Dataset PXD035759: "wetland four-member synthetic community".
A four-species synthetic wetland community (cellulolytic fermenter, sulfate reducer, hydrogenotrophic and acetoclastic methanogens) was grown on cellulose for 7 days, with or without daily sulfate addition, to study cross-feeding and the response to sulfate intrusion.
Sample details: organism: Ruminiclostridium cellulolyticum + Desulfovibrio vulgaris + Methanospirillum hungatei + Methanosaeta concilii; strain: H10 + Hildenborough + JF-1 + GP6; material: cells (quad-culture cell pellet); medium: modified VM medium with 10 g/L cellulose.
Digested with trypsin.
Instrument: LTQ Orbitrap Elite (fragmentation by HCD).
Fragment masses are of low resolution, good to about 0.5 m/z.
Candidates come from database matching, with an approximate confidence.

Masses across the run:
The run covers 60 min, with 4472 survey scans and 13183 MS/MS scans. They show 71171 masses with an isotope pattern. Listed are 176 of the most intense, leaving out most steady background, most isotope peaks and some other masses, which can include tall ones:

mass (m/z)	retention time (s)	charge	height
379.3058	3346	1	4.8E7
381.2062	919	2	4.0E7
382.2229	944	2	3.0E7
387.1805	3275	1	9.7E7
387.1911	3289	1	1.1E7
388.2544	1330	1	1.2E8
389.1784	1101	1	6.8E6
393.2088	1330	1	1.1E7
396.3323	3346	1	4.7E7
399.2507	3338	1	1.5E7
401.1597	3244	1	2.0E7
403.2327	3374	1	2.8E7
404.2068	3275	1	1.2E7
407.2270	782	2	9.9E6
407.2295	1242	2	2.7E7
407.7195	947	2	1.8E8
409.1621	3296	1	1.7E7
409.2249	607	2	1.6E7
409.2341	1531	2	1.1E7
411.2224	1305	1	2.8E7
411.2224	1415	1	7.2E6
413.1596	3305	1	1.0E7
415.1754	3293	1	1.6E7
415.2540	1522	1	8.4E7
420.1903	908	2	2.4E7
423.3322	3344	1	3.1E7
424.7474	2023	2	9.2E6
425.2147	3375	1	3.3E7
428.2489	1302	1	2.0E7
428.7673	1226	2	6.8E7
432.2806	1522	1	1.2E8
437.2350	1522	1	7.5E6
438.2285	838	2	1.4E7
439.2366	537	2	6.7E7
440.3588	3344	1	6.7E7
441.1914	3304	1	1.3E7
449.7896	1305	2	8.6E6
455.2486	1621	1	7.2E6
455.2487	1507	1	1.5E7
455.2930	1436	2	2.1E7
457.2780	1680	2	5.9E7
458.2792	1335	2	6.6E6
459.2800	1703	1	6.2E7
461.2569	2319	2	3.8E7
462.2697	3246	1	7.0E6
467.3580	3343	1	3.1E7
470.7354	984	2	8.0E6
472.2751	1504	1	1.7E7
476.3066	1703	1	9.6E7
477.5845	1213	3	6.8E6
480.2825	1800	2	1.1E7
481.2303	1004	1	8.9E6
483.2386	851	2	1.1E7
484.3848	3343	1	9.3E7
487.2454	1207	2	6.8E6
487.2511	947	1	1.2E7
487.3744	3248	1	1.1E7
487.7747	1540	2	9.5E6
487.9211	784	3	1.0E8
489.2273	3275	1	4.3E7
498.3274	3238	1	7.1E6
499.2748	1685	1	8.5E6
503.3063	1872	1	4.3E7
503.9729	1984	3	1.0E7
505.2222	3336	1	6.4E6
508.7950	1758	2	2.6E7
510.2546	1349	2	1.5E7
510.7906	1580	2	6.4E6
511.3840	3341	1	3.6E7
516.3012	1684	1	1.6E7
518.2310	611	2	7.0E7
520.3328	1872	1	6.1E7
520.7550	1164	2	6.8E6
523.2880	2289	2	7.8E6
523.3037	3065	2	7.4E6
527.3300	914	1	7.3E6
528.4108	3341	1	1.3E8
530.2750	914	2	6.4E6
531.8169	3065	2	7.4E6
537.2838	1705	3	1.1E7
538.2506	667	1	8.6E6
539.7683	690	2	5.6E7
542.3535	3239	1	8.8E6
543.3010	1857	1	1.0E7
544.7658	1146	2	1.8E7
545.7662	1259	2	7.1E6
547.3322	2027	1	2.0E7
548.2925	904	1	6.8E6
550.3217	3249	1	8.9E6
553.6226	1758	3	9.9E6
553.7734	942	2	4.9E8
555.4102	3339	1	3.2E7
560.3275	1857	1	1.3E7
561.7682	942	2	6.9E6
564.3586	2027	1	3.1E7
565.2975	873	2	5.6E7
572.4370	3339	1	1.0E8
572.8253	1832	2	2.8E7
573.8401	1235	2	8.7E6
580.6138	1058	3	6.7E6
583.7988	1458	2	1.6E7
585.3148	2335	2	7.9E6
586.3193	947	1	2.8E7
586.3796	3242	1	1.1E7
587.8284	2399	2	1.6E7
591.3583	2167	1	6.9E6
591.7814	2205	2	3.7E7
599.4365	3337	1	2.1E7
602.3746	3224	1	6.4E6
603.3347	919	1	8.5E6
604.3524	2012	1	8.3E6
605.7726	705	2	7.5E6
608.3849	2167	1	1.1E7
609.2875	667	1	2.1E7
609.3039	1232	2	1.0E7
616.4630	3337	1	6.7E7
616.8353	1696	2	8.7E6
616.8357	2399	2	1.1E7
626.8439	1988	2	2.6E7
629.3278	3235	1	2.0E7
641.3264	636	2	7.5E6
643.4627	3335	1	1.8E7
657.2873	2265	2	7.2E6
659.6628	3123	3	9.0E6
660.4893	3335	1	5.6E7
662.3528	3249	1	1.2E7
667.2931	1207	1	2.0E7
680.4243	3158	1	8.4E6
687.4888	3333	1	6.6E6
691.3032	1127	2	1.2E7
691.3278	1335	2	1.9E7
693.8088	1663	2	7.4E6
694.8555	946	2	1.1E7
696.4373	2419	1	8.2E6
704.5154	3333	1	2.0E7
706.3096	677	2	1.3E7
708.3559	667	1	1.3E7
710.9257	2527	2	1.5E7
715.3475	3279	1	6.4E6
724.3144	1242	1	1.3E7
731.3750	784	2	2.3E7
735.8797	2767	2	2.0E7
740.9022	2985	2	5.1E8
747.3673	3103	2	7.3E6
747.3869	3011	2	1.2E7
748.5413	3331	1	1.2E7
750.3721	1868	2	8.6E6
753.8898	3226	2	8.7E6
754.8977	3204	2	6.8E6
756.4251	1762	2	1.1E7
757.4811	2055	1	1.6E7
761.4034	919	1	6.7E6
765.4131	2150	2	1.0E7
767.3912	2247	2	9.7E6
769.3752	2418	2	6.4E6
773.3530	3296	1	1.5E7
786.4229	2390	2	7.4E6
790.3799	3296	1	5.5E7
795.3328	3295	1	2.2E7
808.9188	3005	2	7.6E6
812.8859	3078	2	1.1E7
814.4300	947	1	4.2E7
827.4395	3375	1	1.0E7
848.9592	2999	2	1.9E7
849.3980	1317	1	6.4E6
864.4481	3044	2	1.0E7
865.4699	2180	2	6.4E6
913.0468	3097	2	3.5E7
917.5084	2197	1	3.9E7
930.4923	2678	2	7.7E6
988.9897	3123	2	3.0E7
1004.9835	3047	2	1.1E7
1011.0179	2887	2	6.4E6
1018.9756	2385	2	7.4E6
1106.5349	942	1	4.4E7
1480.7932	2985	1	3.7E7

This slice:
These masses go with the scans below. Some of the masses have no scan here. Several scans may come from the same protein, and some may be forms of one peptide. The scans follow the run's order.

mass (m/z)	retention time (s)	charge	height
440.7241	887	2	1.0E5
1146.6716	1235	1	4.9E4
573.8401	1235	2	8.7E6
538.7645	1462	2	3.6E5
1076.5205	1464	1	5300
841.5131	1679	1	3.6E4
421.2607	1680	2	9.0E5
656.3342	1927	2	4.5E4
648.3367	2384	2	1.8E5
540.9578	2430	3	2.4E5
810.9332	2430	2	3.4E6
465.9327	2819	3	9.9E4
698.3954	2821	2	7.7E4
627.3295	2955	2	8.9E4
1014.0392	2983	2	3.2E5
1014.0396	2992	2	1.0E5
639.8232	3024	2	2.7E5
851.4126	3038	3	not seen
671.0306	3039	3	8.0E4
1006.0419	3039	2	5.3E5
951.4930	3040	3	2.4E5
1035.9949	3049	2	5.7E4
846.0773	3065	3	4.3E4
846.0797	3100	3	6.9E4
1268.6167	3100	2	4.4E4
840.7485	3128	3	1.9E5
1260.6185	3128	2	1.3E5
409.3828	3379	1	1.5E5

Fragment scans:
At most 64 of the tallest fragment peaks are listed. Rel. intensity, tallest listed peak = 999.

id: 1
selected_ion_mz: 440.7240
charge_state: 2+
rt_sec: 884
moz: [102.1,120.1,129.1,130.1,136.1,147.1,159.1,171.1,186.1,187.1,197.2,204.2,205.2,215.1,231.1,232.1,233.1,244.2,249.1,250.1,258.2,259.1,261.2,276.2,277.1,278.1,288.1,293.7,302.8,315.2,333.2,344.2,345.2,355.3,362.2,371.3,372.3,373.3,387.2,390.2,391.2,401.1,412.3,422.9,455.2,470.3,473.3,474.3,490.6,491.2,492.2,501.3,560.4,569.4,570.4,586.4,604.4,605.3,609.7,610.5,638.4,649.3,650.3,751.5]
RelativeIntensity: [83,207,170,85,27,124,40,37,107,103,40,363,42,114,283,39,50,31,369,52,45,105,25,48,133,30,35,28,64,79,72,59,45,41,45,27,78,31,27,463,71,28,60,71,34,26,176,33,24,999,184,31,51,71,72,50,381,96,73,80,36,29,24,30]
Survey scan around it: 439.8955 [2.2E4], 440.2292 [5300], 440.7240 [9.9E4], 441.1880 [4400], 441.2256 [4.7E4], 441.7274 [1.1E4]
Plausible peptides: {"EFITGEGK": 0.99}
From: Phage protein D (Ccel_1508, B8I234)
Peak annotations: a1 at 102.1; immonium F at 120.1; y1-18 at 129.1; y1 at 147.1; y2-18 at 186.1; y2 at 204.2; a2 at 249.1; b2-18 at 259.1; b2 at 277.1; y3-18 at 315.2; y3 at 333.2; a3 at 362.2; y4 or b3 at 390.2; b4-18 or y5-18 at 473.3; y5 at 491.2; y5 isotope at 492.2; y6-18 at 586.4; y6 at 604.4; y6 isotope at 605.3; a6 at 649.3; y7 at 751.5

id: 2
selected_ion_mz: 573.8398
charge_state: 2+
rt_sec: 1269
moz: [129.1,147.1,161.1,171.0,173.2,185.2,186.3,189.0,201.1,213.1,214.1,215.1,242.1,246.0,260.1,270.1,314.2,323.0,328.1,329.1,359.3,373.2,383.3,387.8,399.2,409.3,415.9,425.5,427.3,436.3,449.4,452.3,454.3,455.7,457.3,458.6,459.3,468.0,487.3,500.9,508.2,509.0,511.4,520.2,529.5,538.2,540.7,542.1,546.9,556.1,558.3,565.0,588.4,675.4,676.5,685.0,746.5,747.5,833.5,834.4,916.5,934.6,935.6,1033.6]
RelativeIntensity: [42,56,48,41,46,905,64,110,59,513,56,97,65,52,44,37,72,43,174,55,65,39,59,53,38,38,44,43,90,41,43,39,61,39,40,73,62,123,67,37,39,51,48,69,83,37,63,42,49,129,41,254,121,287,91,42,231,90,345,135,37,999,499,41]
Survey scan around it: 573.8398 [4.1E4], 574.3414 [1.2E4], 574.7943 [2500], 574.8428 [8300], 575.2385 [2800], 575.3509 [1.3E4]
Plausible peptides: {"LVTSASTGAVLK": 0.99}
From: Dihydroxy-acid dehydratase (ilvD, B8I5A9)
Peak annotations: y1-18 at 129.1; y1 at 147.1; a2 at 185.2; b2 at 213.1; y2 at 260.1; b3 at 314.2; y3 at 359.3; a4 at 373.2; b4-18 at 383.3; b5-18 at 454.3; y10^2+ at 468.0; y5 at 487.3; parent-18^2+ at 565.0; y6 at 588.4; y7 at 675.4; y7 isotope at 676.5; y8 at 746.5; y8 isotope at 747.5; y9 at 833.5; y9 isotope at 834.4; y10-18 at 916.5; y10 at 934.6; y10 isotope at 935.6; y11 at 1033.6

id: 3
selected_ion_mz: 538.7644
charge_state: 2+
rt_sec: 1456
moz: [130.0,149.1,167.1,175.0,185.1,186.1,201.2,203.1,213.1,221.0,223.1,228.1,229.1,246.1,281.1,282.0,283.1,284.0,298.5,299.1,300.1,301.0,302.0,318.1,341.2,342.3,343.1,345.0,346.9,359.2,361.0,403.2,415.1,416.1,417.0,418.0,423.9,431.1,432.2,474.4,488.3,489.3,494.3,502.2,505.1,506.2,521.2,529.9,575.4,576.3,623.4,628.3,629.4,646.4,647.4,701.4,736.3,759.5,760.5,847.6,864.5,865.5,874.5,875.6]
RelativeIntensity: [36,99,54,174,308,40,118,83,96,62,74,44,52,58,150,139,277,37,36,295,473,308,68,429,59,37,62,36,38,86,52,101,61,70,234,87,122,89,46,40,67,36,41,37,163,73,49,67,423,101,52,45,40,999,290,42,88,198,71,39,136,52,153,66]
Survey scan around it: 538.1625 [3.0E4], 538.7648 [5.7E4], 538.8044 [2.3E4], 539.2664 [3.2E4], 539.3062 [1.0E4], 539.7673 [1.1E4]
Plausible peptides: {"DSDIASEIAR": 0.99}
From: Phage protein D (Ccel_1508, B8I234)
Peak annotations: a2 or y1 at 175.0; b2-18 at 185.1; b2 at 203.1; y2-18 at 228.1; y2-17 at 229.1; y2 at 246.1; b3-18 at 300.1; b3 at 318.1; y3-18 at 341.2; y3 at 359.2; a4 at 403.2; b4 at 431.1; y4 at 488.3; b5 at 502.2; parent-18^2+ at 529.9; y5 at 575.4; y5 isotope at 576.3; y6-18 at 628.3; y6 at 646.4; y6 isotope at 647.4; y7 at 759.5; y7 isotope at 760.5; y8 at 874.5; y8 isotope at 875.6

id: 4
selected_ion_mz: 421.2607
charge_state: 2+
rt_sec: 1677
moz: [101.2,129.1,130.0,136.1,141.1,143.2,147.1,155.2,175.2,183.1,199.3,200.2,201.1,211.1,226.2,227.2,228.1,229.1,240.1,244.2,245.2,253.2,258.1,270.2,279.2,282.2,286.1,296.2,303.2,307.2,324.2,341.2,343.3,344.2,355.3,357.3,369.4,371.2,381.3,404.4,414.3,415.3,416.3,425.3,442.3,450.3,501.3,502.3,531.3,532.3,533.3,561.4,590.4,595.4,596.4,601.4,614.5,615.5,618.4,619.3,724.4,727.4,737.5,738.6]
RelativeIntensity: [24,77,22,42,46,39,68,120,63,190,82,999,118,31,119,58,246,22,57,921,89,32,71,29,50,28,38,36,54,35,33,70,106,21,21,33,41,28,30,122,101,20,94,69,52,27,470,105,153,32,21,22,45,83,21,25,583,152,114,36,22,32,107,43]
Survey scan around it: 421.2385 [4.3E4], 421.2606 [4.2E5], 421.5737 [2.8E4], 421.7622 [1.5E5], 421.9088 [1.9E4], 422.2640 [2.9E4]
Plausible peptides: {"NLISGLPK": 0.99}
From: Cell shape-determining protein MreB (mreB, B8I068)
Peak annotations: y1-18 at 129.1; y1 at 147.1; a2 at 200.2; b2-17 at 211.1; y2-18 at 226.2; b2 at 228.1; y2 at 244.2; b3-17 at 324.2; b3 at 341.2; y3 at 357.3; y4 at 414.3; y4 isotope at 415.3; y5 at 501.3; y5 isotope at 502.3; y6 at 614.5; y6 isotope at 615.5; y7 at 727.4

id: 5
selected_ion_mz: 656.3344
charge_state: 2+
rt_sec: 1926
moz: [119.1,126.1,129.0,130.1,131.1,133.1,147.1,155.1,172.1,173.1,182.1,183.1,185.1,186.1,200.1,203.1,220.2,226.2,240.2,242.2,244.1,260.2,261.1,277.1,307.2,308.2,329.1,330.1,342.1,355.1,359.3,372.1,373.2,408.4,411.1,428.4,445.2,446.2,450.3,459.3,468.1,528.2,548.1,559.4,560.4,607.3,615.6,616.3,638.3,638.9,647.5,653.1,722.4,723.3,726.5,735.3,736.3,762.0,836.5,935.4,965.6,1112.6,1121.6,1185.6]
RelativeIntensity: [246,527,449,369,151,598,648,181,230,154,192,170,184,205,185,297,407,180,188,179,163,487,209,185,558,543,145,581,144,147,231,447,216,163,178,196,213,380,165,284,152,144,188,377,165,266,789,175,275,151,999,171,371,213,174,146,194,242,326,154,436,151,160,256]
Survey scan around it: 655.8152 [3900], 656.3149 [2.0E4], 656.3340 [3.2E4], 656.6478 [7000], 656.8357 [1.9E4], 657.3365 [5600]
Plausible peptides: {"QAM[Oxidation]ENYLSVIK": 0.99}
From: Pyruvate carboxyltransferase (Ccel_2177, B8I486)
Peak annotations: y1-18 at 129.0; y1 at 147.1; a2 at 172.1; b2-18 at 182.1; b2 at 200.1; y2-18 at 242.2; y2 at 260.2; b3-18 at 329.1; b3-17 at 330.1; y3 at 359.3; y4 at 446.2; y5 at 559.4; y5 isotope at 560.4; parent-18^2+ at 647.5; y6 at 722.4; y6 isotope at 723.3; b6-18 at 735.3; b6-17 at 736.3; y7 at 836.5; b8-18 at 935.4; y8 at 965.6; y9 at 1112.6

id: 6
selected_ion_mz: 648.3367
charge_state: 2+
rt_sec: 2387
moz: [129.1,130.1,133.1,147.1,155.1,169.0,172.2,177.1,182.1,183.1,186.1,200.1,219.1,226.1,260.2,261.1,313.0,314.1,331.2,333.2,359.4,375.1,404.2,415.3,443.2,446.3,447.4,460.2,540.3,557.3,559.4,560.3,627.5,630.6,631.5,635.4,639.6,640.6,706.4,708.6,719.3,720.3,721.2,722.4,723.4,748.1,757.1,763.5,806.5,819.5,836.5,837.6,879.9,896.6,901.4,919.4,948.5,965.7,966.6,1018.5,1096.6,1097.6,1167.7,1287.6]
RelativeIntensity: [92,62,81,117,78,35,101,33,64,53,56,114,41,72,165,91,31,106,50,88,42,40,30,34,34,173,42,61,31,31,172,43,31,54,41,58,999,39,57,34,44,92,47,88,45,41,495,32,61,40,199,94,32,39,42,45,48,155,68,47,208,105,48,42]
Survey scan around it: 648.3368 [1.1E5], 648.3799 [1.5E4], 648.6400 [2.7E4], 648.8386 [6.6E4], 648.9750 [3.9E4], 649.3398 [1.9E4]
Against scan 5, this peptide measures about 16.00 Da lighter. Shared peaks include scan 5's y1, y2, y3, y4, y5, y6, y7 and y8. Moved by the same mass: that scan's y9 to 1096.6.
Plausible peptides: {"QAMENYLSVIK": 0.99}
From: Pyruvate carboxyltransferase (Ccel_2177, B8I486)
Peak annotations: y1-18 at 129.1; y1 at 147.1; a2 at 172.2; b2-18 at 182.1; b2 at 200.1; y2 at 260.2; b3-18 at 313.0; b3-17 at 314.1; b3 at 331.2; y3 at 359.4; b4-17 at 443.2; y4 at 446.3; y4 isotope at 447.4; b4 at 460.2; b5-17 at 557.3; y5 at 559.4; y5 isotope at 560.3; parent-18^2+ at 639.6; b6-18 at 719.3; b6-17 at 720.3; b6-17 isotope at 721.2; y6 at 722.4; y6 isotope at 723.4; y7-17 at 819.5; y7 at 836.5; y7 isotope at 837.6; b8-18 at 919.4; y8-17 at 948.5; y8 at 965.7; y8 isotope at 966.6; b9-18 at 1018.5; y9 at 1096.6; y9 isotope at 1097.6; y10 at 1167.7

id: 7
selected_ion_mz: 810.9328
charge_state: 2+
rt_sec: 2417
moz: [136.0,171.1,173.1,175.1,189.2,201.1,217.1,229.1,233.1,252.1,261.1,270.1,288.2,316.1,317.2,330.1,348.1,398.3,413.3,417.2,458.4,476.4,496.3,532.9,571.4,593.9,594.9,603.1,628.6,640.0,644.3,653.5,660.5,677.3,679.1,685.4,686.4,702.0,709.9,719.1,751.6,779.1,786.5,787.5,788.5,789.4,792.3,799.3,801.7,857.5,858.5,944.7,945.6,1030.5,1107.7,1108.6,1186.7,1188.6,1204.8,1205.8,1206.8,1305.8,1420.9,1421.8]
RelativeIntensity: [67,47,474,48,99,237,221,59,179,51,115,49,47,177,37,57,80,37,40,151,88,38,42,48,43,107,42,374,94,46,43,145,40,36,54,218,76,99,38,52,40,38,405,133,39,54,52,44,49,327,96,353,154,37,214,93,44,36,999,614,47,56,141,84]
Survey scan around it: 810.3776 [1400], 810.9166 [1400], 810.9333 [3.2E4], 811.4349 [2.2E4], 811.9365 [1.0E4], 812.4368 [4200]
Plausible peptides: {"SIDTPYSATGGIAVLR": 0.99}
From: Dihydroxy-acid dehydratase (ilvD, B8I5A9)
Peak annotations: immonium Y at 136.0; a2 at 173.1; y1 at 175.1; b2 at 201.1; b3 at 316.1; b4 at 417.2; y4 at 458.4; b5-18 at 496.3; y5 at 571.4; y12-18^2+ at 593.9; y12^2+ at 603.1; y6 at 628.6; y13^2+ at 653.5; b6 at 677.3; y7 at 685.4; y7 isotope at 686.4; y14-18^2+ at 702.0; y8 at 786.5; y8 isotope at 787.5; y9 at 857.5; y9 isotope at 858.5; y10 at 944.7; y10 isotope at 945.6; y11 at 1107.7; y11 isotope at 1108.6; y12-18 at 1186.7; y12 at 1204.8; y12 isotope at 1205.8; y14 at 1420.9; y14 isotope at 1421.8

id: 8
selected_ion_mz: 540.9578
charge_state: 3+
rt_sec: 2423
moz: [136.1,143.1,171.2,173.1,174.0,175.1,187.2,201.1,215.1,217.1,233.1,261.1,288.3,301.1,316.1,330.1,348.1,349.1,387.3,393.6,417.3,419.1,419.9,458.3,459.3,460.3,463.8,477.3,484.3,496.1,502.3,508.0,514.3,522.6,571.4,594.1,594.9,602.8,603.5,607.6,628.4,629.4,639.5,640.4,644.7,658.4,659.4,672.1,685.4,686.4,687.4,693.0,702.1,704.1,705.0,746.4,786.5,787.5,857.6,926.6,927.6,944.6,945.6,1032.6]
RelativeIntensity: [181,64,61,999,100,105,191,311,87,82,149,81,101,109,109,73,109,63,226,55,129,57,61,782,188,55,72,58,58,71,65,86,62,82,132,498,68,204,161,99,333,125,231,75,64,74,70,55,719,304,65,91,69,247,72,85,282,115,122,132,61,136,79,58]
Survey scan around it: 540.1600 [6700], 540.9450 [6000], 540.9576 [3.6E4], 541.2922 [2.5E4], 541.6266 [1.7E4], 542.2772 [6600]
The same neutral mass as scan 7, in a different charge state and at about the same time. Shared peaks include that scan's y4, y5, y6, y7, y8, y9, y10 and y12^2+.
Plausible peptides: {"SIDTPYSATGGIAVLR": 0.99}
From: Dihydroxy-acid dehydratase (ilvD, B8I5A9)
Peak annotations: immonium Y at 136.1; a2 at 173.1; y1 at 175.1; b2 at 201.1; y2 at 288.3; b3 at 316.1; y3 at 387.3; b4 at 417.3; y4 at 458.3; y4 isotope at 459.3; y10-18^2+ at 463.8; b5 at 514.3; y5 at 571.4; y12-18^2+ at 594.1; y12^2+ at 602.8; y6 at 628.4; y6 isotope at 629.4; b14-18^2+ at 658.4; y7 at 685.4; y7 isotope at 686.4; b7-18 at 746.4; y8 at 786.5; y8 isotope at 787.5; y9 at 857.6; y10 at 944.6; y10 isotope at 945.6; b11-18 at 1032.6

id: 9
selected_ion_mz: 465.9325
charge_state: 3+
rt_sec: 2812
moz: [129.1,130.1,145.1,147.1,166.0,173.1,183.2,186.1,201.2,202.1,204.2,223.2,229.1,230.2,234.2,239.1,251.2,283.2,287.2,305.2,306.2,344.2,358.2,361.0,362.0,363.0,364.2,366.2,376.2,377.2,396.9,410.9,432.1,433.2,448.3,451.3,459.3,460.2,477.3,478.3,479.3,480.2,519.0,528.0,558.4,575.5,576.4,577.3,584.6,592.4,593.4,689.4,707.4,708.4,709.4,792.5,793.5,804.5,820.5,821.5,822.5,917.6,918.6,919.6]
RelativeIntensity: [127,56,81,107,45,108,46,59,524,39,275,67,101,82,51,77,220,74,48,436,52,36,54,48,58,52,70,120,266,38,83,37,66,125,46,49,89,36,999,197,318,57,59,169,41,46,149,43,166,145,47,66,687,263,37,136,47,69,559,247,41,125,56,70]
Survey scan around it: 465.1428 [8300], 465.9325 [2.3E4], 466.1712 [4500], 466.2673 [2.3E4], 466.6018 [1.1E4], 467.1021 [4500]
Plausible peptides: {"DLLHLDLVTATGK": 0.99}
From: Dihydroxy-acid dehydratase (ilvD, B8I5A9)
Peak annotations: y1-18 at 129.1; y1 at 147.1; y2-18 at 186.1; a2 at 201.2; y2 at 204.2; b2 at 229.1; y5^2+ at 239.1; y3-18 at 287.2; y3 at 305.2; y4-18 at 358.2; y4 at 376.2; y4 isotope at 377.2; b7^2+ at 410.9; y9^2+ or y5-18 at 459.3; y5 at 477.3; y5 isotope at 478.3; b4 at 479.3; b4 isotope at 480.2; y10^2+ at 528.0; y6-18 at 558.4; y6 at 576.4; y6 isotope at 577.3; y11^2+ at 584.6; b5 at 592.4; b5 isotope at 593.4; b6 at 707.4; b6 isotope at 708.4; y8 at 804.5; b7 at 820.5; b7 isotope at 821.5; y9 at 917.6; y9 isotope at 918.6; b8 at 919.6

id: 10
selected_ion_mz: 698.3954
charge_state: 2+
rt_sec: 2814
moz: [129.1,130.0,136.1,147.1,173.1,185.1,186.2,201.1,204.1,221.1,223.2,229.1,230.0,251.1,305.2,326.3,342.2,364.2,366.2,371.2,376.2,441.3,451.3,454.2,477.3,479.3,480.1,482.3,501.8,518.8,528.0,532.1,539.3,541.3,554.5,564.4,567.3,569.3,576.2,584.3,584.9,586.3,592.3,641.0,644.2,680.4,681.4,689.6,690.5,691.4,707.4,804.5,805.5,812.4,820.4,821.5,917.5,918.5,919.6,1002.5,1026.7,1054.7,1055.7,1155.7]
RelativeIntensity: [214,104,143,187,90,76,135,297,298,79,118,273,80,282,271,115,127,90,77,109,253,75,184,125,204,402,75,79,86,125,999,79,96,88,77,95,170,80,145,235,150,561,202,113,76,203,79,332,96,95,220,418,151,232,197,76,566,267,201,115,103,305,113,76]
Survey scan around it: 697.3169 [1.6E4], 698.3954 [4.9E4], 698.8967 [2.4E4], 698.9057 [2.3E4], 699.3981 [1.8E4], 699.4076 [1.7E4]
The same neutral mass as scan 9, at another charge and at about the same time. Recurring here: that scan's y2, y3, y4, y5, y8, y9, y10^2+ and y11^2+.
Plausible peptides: {"DLLHLDLVTATGK": 0.99}
From: Dihydroxy-acid dehydratase (ilvD, B8I5A9)
Peak annotations: y1-18 at 129.1; y1 at 147.1; y2-18 at 186.2; a2 at 201.1; y2 at 204.1; b2 at 229.1; y3 at 305.2; b3 at 342.2; y4 at 376.2; a4 at 451.3; y5 at 477.3; b4 at 479.3; b4 isotope at 480.1; y10^2+ at 528.0; a5 at 564.4; y11^2+ at 584.3; b5 at 592.3; y12^2+ at 641.0; parent-18^2+ at 689.6; b6 at 707.4; y8 at 804.5; y8 isotope at 805.5; b7 at 820.4; b7 isotope at 821.5; y9 at 917.5; y9 isotope at 918.5; b9-18 at 1002.5; y10 at 1054.7; y10 isotope at 1055.7

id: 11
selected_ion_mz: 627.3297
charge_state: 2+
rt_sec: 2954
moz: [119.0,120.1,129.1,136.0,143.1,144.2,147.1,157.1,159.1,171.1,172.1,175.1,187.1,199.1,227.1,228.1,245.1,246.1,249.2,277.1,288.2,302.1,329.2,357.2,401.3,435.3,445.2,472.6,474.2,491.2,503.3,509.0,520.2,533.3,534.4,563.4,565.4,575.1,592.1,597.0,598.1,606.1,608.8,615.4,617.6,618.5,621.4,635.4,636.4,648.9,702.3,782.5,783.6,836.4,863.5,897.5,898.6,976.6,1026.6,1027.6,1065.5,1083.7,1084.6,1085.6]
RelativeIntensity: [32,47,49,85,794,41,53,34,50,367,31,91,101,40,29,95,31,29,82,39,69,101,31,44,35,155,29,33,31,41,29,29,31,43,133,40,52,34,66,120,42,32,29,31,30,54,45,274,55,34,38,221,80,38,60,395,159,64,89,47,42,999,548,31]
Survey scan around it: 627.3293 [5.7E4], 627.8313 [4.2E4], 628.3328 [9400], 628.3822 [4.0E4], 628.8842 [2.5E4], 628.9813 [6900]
Plausible peptides: {"AVGEDFTVFLR": 0.99}
From: NADH:flavin oxidoreductase/NADH oxidase (Ccel_1107, B8HZW6)
Peak annotations: immonium F at 120.1; a2 at 143.1; y1-18 at 157.1; b2 at 171.1; y1 at 175.1; b3 at 228.1; y2 at 288.2; a4 at 329.2; b4 at 357.2; y3 at 435.3; y4 at 534.4; y5 at 635.4; y5 isotope at 636.4; b7-18 at 702.3; y6 at 782.5; y6 isotope at 783.6; y7 at 897.5; y7 isotope at 898.6; y8 at 1026.6; y8 isotope at 1027.6; y9-18 at 1065.5; y9 at 1083.7; y9 isotope at 1084.6

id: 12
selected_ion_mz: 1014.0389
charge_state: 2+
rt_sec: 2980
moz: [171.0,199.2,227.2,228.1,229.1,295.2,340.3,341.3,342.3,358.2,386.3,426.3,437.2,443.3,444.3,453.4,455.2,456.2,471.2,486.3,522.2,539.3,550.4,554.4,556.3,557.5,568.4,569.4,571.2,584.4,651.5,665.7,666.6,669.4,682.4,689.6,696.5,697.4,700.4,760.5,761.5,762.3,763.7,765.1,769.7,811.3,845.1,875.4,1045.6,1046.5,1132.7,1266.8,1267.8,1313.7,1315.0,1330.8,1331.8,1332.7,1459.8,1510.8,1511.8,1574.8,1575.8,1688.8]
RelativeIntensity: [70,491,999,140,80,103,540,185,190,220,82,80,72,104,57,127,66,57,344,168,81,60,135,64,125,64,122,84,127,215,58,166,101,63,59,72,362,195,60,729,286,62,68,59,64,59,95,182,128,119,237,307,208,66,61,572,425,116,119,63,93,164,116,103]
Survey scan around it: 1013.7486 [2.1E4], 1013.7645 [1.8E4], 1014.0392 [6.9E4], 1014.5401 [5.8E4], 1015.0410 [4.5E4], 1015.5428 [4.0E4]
Plausible peptides: {"LIILDEPTSGLDPLM[Oxidation]QQK": 0.99}
From: ABC transporter related (Ccel_2159, B8I468)
Peak annotations: a2 at 199.2; b2 at 227.2; b3 at 340.3; y3-17 at 386.3; b4 at 453.4; y4 at 550.4; b5 at 568.4; a6 at 669.4; y6 at 760.5; y6 isotope at 761.5; y7 at 875.4; y9 at 1045.6; y10 at 1132.7; b12 at 1267.8; y12-17 at 1313.7; y12 at 1330.8; y12 isotope at 1331.8; y13 at 1459.8; y14 at 1574.8; y14 isotope at 1575.8

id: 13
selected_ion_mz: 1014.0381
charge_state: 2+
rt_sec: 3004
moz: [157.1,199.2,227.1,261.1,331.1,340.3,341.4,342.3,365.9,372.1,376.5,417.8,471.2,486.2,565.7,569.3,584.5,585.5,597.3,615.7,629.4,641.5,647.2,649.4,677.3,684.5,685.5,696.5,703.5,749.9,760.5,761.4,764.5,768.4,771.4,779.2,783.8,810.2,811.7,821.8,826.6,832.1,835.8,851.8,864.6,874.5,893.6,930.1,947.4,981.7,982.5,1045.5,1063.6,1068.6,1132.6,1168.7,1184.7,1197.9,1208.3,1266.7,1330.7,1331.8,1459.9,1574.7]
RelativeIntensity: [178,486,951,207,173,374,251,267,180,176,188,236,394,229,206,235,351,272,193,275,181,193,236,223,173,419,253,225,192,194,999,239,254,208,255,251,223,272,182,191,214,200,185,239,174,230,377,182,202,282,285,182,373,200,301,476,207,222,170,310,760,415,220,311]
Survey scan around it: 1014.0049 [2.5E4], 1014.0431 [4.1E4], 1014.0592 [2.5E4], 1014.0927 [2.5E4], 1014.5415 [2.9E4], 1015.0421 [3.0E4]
The same precursor as scan 12 and at about the same time. Shared peaks include that scan's b2, b3, y6, y9, y10, y12 and y14.
Plausible peptides: {"LIILDEPTSGLDPLM[Oxidation]QQK": 0.90}
From: ABC transporter related (Ccel_2159, B8I468)
Peak annotations: a2 at 199.2; b2 at 227.1; b3 at 340.3; y6 at 760.5; y6 isotope at 761.4; b9 at 982.5; y9 at 1045.5; y10 at 1132.6; y12 at 1330.7; y12 isotope at 1331.8; b14-18 or y13 at 1459.9; y14 at 1574.7

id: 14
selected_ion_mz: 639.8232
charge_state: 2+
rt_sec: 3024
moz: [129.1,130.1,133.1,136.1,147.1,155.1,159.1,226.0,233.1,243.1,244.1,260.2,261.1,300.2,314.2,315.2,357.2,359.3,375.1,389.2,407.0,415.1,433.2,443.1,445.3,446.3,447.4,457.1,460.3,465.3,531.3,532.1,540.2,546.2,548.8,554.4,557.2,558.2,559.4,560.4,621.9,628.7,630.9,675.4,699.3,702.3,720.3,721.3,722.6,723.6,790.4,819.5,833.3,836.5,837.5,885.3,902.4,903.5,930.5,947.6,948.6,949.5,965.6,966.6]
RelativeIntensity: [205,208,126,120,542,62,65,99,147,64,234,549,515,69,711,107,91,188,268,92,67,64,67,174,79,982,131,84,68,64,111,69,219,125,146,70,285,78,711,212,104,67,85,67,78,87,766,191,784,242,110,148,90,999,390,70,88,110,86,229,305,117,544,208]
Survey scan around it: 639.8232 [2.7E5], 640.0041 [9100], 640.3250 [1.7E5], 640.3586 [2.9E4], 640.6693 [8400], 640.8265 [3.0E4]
Relative to scan 6, this peptide measures about 17.03 Da lighter. The peaks in common include that scan's y1, y2, y3, y4, y5, y6, y7 and y8. Moved by the same mass: that scan's b3 to 314.2, b4 to 443.1.
Plausible peptides: {"[Gln->pyro-Glu]-QAMENYLSVIK": 0.99}
From: Pyruvate carboxyltransferase (Ccel_2177, B8I486)
Peak annotations: y1-18 at 129.1; y1-17 at 130.1; immonium Y at 136.1; y1 at 147.1; a2 at 155.1; y2-17 at 243.1; y2 at 260.2; b3 at 314.2; y3 at 359.3; a4 at 415.1; b4 at 443.1; y4 at 446.3; y4 isotope at 447.4; b5-17 at 540.2; y9^2+ at 548.8; b5 at 557.2; b5 isotope at 558.2; y5 at 559.4; y5 isotope at 560.4; parent-18^2+ at 630.9; b6-18 at 702.3; b6 at 720.3; b6 isotope at 721.3; y6 at 722.6; y6 isotope at 723.6; y7-17 at 819.5; b7 at 833.3; y7 at 836.5; y7 isotope at 837.5; b8-18 at 902.4; b8-17 at 903.5; y8-18 at 947.6; y8 at 965.6; y8 isotope at 966.6

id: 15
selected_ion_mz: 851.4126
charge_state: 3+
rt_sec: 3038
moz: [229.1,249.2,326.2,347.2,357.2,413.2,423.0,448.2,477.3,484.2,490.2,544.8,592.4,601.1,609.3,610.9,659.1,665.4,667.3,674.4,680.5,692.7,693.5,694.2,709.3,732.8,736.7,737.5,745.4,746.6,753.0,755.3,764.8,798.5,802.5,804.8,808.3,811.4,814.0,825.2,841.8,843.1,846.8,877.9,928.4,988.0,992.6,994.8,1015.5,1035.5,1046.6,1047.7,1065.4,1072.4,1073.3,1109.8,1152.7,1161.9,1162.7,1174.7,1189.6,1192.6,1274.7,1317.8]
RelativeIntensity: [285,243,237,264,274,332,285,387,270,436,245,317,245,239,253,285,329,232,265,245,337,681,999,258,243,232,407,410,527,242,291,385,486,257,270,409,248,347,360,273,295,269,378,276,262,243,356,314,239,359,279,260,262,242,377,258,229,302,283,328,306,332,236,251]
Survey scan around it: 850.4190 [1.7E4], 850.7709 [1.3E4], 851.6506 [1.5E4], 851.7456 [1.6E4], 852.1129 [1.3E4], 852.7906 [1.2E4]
Plausible peptides: {"EM[Oxidation]LSPTSAIAGM[Oxidation]GLDSDVALITDGR": 0.90}
From: Dihydroxy-acid dehydratase (ilvD, B8I5A9)
Peak annotations: a2 at 249.2; y3 at 347.2; y8^2+ at 423.0; y4 at 448.2; b4 at 477.3; y6 at 674.4; y7 at 745.4; y7 isotope at 746.6; b9-18 at 928.4; y10 at 1046.6; b24^2+ at 1189.6; y12 at 1274.7

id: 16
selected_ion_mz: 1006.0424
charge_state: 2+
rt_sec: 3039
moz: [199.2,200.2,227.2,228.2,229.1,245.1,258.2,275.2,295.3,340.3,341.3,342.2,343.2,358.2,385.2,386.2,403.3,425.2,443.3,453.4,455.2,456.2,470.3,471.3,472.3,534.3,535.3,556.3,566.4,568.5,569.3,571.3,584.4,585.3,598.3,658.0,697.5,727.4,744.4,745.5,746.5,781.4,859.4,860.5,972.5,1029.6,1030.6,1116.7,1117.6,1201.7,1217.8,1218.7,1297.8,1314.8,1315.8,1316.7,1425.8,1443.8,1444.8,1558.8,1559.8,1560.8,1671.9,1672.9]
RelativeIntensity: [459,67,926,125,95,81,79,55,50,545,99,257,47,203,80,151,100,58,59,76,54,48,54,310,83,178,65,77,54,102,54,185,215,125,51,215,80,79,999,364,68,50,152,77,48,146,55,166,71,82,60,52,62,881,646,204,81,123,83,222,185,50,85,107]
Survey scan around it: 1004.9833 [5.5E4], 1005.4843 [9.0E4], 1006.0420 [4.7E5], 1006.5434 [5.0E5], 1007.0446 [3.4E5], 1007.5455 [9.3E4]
Against scan 13, this peptide measures about 15.99 Da lighter. The peaks in common include that scan's b2 and b3. Shifted by that mass: that scan's y6 to 744.4, y9 to 1029.6, y10 to 1116.7, y12 to 1314.8, y14 to 1558.8.
Plausible peptides: {"LIILDEPTSGLDPLMQQK": 0.99}
From: ABC transporter related (Ccel_2159, B8I468)
Peak annotations: a2 at 199.2; b2 at 227.2; y2-17 at 258.2; y2 at 275.2; b3 at 340.3; y3-18 at 385.2; y3-17 at 386.2; y3 at 403.3; b4 at 453.4; y4 at 534.3; y4 isotope at 535.3; b5 at 568.5; y12^2+ at 658.0; b6 at 697.5; y6-17 at 727.4; y6 at 744.4; y6 isotope at 745.5; y7 at 859.4; y7 isotope at 860.5; y8 at 972.5; y9 at 1029.6; y9 isotope at 1030.6; y10 at 1116.7; y10 isotope at 1117.6; y12-17 at 1297.8; y12 at 1314.8; y12 isotope at 1315.8; y13-18 at 1425.8; y13 at 1443.8; y13 isotope at 1444.8; y14 at 1558.8; y14 isotope at 1559.8; y15 at 1671.9; y15 isotope at 1672.9

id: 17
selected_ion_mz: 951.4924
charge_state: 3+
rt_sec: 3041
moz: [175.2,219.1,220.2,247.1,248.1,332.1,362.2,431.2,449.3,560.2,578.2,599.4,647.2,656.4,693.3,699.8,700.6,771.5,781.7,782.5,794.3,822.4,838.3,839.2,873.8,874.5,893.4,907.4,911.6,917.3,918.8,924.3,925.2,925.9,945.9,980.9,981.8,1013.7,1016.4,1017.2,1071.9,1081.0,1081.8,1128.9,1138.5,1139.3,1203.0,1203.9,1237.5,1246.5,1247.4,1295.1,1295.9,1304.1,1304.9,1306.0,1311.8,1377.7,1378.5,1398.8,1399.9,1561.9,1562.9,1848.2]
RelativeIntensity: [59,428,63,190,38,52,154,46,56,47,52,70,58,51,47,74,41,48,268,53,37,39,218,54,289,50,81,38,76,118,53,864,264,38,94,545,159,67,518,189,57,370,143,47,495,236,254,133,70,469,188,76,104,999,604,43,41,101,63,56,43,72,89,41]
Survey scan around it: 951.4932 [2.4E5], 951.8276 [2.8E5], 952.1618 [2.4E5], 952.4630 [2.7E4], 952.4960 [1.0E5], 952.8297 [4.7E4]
Plausible peptides: {"VFDSEDEAITAIYSGQINKGDVVIIR": 0.99}
From: Dihydroxy-acid dehydratase (ilvD, B8I5A9)
Peak annotations: y1 at 175.2; a2 at 219.1; b2 at 247.1; b3 at 362.2; b4-18 at 431.2; b4 at 449.3; b5-18 at 560.2; b5 at 578.2; y5 at 599.4; y12^2+ at 656.4; b6 at 693.3; y13^2+ at 699.8; y14^2+ at 781.7; a7 at 794.3; b7 at 822.4; y15^2+ at 838.3; y16^2+ at 873.8; b8 at 893.4; b17-18^2+ at 911.6; y25^3+ at 918.8; y17^2+ at 924.3; parent-18^3+ at 945.9; y18^2+ at 980.9; y9 at 1013.7; y19^2+ at 1016.4; y20^2+ at 1081.0; y21^2+ at 1138.5; y22^2+ at 1203.0; y23^2+ at 1246.5; y24^2+ at 1304.1; y12 at 1311.8; y25^2+ at 1377.7; y13 at 1398.8; y13 isotope at 1399.9; y14 at 1561.9

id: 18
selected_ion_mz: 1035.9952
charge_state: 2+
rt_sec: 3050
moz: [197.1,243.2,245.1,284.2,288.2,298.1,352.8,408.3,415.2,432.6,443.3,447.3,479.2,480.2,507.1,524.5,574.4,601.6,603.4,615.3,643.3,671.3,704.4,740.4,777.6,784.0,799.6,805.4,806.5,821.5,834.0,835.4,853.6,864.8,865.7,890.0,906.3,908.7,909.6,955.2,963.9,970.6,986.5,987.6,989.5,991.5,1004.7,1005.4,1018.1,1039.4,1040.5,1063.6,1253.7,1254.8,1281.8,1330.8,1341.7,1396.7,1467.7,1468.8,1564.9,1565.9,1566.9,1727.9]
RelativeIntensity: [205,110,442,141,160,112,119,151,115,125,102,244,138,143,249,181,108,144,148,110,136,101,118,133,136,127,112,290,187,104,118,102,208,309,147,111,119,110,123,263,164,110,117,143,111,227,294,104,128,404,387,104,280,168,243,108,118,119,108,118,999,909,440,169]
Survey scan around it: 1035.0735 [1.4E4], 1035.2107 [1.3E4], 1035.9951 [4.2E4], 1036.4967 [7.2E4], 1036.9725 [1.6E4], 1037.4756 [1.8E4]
Plausible peptides: {"VPM[Oxidation]YPADEIWITDTTFR": 0.99}
From: Pyruvate carboxyltransferase (Ccel_2177, B8I486)
Peak annotations: b2 at 197.1; a4 at 479.2; b4 at 507.1; y4 at 524.5; y6 at 740.4; y7-18 at 835.4; y7 at 853.6; y14^2+ at 864.8; y16^2+ at 986.5; y8 at 1039.4; y10 at 1281.8; y11 at 1396.7; y12 at 1467.7; y12 isotope at 1468.8; y13 at 1564.9; y13 isotope at 1565.9; y14 at 1727.9

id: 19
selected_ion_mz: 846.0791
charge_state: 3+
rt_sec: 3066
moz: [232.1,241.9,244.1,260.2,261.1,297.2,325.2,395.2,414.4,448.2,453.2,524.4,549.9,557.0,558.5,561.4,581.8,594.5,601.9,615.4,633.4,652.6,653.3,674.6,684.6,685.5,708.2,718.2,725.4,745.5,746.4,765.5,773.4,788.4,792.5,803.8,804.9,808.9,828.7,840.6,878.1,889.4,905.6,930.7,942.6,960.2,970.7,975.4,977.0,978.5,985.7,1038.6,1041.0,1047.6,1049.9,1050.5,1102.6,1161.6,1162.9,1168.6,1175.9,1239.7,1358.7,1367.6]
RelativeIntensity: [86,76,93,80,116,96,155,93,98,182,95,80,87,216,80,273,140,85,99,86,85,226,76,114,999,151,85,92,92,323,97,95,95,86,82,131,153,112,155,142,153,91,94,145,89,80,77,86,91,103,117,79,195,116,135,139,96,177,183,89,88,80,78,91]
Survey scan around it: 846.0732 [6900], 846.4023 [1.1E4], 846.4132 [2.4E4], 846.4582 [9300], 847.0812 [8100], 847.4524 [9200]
Relative to scan 15, this peptide measures about 16.00 Da lighter. Shared peaks include that scan's y4, y6 and y7.
Plausible peptides: {"EMLSPTSAIAGM[Oxidation]GLDSDVALITDGR": 0.90}
From: Dihydroxy-acid dehydratase (ilvD, B8I5A9)
Peak annotations: y2 at 232.1; b2 at 261.1; y4 at 448.2; b5 at 558.5; y5 at 561.4; b12-18^2+ at 594.5; y6 at 674.6; y7 at 745.5; b9 or y19-18^2+ at 930.7; y9-17 at 942.6; y21^2+ at 1038.6; y11 at 1161.6; b14-17 at 1358.7

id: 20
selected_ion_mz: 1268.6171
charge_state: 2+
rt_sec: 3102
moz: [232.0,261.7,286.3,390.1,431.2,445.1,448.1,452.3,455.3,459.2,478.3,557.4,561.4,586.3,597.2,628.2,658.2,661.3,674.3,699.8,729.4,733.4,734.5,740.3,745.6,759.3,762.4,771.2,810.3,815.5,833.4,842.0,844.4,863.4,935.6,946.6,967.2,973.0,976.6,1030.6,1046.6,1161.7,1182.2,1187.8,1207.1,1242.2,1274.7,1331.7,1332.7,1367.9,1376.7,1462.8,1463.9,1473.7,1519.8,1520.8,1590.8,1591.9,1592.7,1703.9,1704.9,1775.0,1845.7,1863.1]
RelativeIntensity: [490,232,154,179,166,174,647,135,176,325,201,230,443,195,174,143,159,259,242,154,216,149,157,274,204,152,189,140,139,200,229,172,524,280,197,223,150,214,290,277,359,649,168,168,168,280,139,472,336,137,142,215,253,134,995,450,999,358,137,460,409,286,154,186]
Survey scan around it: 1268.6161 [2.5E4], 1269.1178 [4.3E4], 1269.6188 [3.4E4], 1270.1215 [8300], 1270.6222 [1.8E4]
The same neutral mass as scan 19, in a different charge state. A modification may sit on another residue here, which would move the fragments between the two sites. Recurring here: that scan's y2, y4, y5, y6, y7 and y11.
Plausible peptides: {"EM[Oxidation]LSPTSAIAGMGLDSDVALITDGR": 0.99}
From: Dihydroxy-acid dehydratase (ilvD, B8I5A9)
Peak annotations: y2 at 232.0; b3 at 390.1; y4-17 at 431.2; y4 at 448.1; b4-18 at 459.2; y5 at 561.4; y6 at 674.3; a7 at 734.5; y7 at 745.6; b7 at 762.4; b8-18 at 815.5; b8 at 833.4; y8 at 844.4; b9 at 946.6; y21^2+ at 1030.6; y10 at 1046.6; y11 at 1161.7; y12 at 1274.7; y13 at 1331.7; y13 isotope at 1332.7; y14 at 1462.8; y15 at 1519.8; y15 isotope at 1520.8; y16 at 1590.8; y16 isotope at 1591.9; y17 at 1703.9; y17 isotope at 1704.9; y18 at 1775.0; b19 at 1863.1

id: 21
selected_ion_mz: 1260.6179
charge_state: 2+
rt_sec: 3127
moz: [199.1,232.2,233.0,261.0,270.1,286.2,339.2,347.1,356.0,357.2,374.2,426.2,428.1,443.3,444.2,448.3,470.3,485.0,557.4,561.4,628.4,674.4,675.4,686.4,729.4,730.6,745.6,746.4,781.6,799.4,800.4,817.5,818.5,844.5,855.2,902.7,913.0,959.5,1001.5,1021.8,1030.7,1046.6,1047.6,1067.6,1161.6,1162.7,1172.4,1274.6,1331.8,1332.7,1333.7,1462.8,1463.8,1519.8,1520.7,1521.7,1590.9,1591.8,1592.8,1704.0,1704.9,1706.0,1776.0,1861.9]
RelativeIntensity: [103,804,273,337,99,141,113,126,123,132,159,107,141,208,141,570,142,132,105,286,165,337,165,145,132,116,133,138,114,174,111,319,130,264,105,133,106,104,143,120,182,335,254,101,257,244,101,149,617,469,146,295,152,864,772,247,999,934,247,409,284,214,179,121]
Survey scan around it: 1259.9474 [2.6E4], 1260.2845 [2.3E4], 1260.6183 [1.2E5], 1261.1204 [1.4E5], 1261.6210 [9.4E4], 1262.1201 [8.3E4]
Compared with scan 19, the neutral mass is about 15.99 Da lighter. Recurring here: scan 19's b2, y2, y4, y5, y6, y7 and y11. Moved by the same mass, divided by the ion's charge: scan 19's y21^2+ to 1030.7.
Plausible peptides: {"EMLSPTSAIAGMGLDSDVALITDGR": 0.99}
From: Dihydroxy-acid dehydratase (ilvD, B8I5A9)
Peak annotations: y2 at 232.2; b2 at 261.0; y3 at 347.1; b3-17 at 357.2; b3 at 374.2; b4-18 at 443.3; y4 at 448.3; y5 at 561.4; y6 at 674.4; y6 isotope at 675.4; b7-17 at 729.4; y7 at 745.6; b7 at 746.4; b8-18 at 799.4; b8-18 isotope at 800.4; b8 at 817.5; b8 isotope at 818.5; y8 at 844.5; y9 at 959.5; b10 at 1001.5; y21^2+ at 1030.7; y10 at 1046.6; y10 isotope at 1047.6; y11 at 1161.6; y12 at 1274.6; y13 at 1331.8; y13 isotope at 1332.7; y14 at 1462.8; y14 isotope at 1463.8; y15 at 1519.8; y15 isotope at 1520.7; y16 at 1590.9; y16 isotope at 1591.8; y17 at 1704.0; y17 isotope at 1704.9; b18 at 1776.0; y19 at 1861.9

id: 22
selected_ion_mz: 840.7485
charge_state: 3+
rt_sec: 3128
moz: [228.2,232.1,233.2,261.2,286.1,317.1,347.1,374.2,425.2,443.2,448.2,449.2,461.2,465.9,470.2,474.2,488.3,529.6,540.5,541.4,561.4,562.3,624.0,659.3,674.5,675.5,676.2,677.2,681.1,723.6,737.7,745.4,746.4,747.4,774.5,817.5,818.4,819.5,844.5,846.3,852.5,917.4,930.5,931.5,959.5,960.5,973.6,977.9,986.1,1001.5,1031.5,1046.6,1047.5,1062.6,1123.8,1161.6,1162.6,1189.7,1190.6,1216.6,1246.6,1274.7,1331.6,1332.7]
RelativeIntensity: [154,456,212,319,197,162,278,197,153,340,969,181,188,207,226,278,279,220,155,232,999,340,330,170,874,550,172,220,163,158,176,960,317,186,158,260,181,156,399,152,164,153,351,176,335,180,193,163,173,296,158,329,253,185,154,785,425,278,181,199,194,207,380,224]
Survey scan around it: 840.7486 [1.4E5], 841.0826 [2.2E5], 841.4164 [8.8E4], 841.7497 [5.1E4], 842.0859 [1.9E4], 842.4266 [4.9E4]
Same neutral mass as scan 21, in a different charge state and at about the same time. Shared peaks include scan 21's y6, y7, y8, y9, y10, y11, y12 and y13.
Plausible peptides: {"EMLSPTSAIAGMGLDSDVALITDGR": 0.99}
From: Dihydroxy-acid dehydratase (ilvD, B8I5A9)
Peak annotations: y2 at 232.1; b2 at 261.2; y3 at 347.1; b3 at 374.2; b4-18 at 443.2; y4 at 448.2; y4 isotope at 449.2; b4 at 461.2; y5 at 561.4; y5 isotope at 562.3; b13^2+ at 624.0; b6 at 659.3; y6 at 674.5; y7 at 745.4; b8 at 817.5; y8 at 844.5; y17^2+ at 852.5; b9 at 930.5; y9 at 959.5; y9 isotope at 960.5; b10 at 1001.5; y10 at 1046.6; y10 isotope at 1047.5; y11 at 1161.6; y11 isotope at 1162.6; b12 at 1189.7; b12 isotope at 1190.6; b13 at 1246.6; y12 at 1274.7; y13 at 1331.6; y13 isotope at 1332.7

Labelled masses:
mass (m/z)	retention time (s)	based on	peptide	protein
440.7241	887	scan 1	EFITGEGK	Phage protein D (B8I234)
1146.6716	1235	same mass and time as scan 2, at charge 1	LVTSASTGAVLK	ilvD
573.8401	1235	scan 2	LVTSASTGAVLK	ilvD
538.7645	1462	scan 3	DSDIASEIAR	Phage protein D (B8I234)
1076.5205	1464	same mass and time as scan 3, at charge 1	DSDIASEIAR	Phage protein D (B8I234)
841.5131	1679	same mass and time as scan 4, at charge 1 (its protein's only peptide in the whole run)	NLISGLPK	mreB (rests on one peptide)
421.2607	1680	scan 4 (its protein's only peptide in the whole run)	NLISGLPK	mreB (rests on one peptide)
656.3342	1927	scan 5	QAM[Oxidation]ENYLSVIK	Pyruvate carboxyltransferase (B8I486)
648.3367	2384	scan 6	QAMENYLSVIK	Pyruvate carboxyltransferase (B8I486)
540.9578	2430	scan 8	SIDTPYSATGGIAVLR	ilvD
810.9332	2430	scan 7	SIDTPYSATGGIAVLR	ilvD
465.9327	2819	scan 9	DLLHLDLVTATGK	ilvD
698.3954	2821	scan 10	DLLHLDLVTATGK	ilvD
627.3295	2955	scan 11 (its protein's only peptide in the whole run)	AVGEDFTVFLR	NADH:flavin oxidoreductase/NADH oxidase (B8HZW6) (rests on one peptide)
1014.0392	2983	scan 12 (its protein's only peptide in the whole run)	LIILDEPTSGLDPLM[Oxidation]QQK	ABC transporter related (B8I468) (rests on one peptide)
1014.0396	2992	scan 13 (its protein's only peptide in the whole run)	LIILDEPTSGLDPLM[Oxidation]QQK	ABC transporter related (B8I468) (rests on one peptide)
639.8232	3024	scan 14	[Gln->pyro-Glu]-QAMENYLSVIK	Pyruvate carboxyltransferase (B8I486)
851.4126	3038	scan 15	EM[Oxidation]LSPTSAIAGM[Oxidation]GLDSDVALITDGR	ilvD
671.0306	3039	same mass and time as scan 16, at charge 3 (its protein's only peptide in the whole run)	LIILDEPTSGLDPLMQQK	ABC transporter related (B8I468) (rests on one peptide)
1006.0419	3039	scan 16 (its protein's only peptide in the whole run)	LIILDEPTSGLDPLMQQK	ABC transporter related (B8I468) (rests on one peptide)
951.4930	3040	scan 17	VFDSEDEAITAIYSGQINKGDVVIIR	ilvD
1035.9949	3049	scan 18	VPM[Oxidation]YPADEIWITDTTFR	Pyruvate carboxyltransferase (B8I486)
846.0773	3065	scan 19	EMLSPTSAIAGM[Oxidation]GLDSDVALITDGR	ilvD
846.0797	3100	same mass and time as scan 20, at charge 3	EM[Oxidation]LSPTSAIAGMGLDSDVALITDGR	ilvD
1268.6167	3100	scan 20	EM[Oxidation]LSPTSAIAGMGLDSDVALITDGR	ilvD
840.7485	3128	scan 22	EMLSPTSAIAGMGLDSDVALITDGR	ilvD
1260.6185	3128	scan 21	EMLSPTSAIAGMGLDSDVALITDGR	ilvD
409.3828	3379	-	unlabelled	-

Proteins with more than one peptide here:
- Scans 1 and 3: 2 peptides of Phage protein D (Ccel_1508, B8I234). These scans cover residues 124-133 and 290-297 of its 348 residues.
- Scans 2, 7, 8, 9, 10, 15, 17, 19, 20, 21 and 22: 5 peptides of Dihydroxy-acid dehydratase (ilvD, B8I5A9). These scans cover residues 331-343, 362-377, 405-430, 442-466 and 541-552 of its 552 residues.
- Scans 5, 6, 14 and 18: 2 peptides of Pyruvate carboxyltransferase (Ccel_2177, B8I486). These scans cover residues 48-64 and 167-177 of its 457 residues.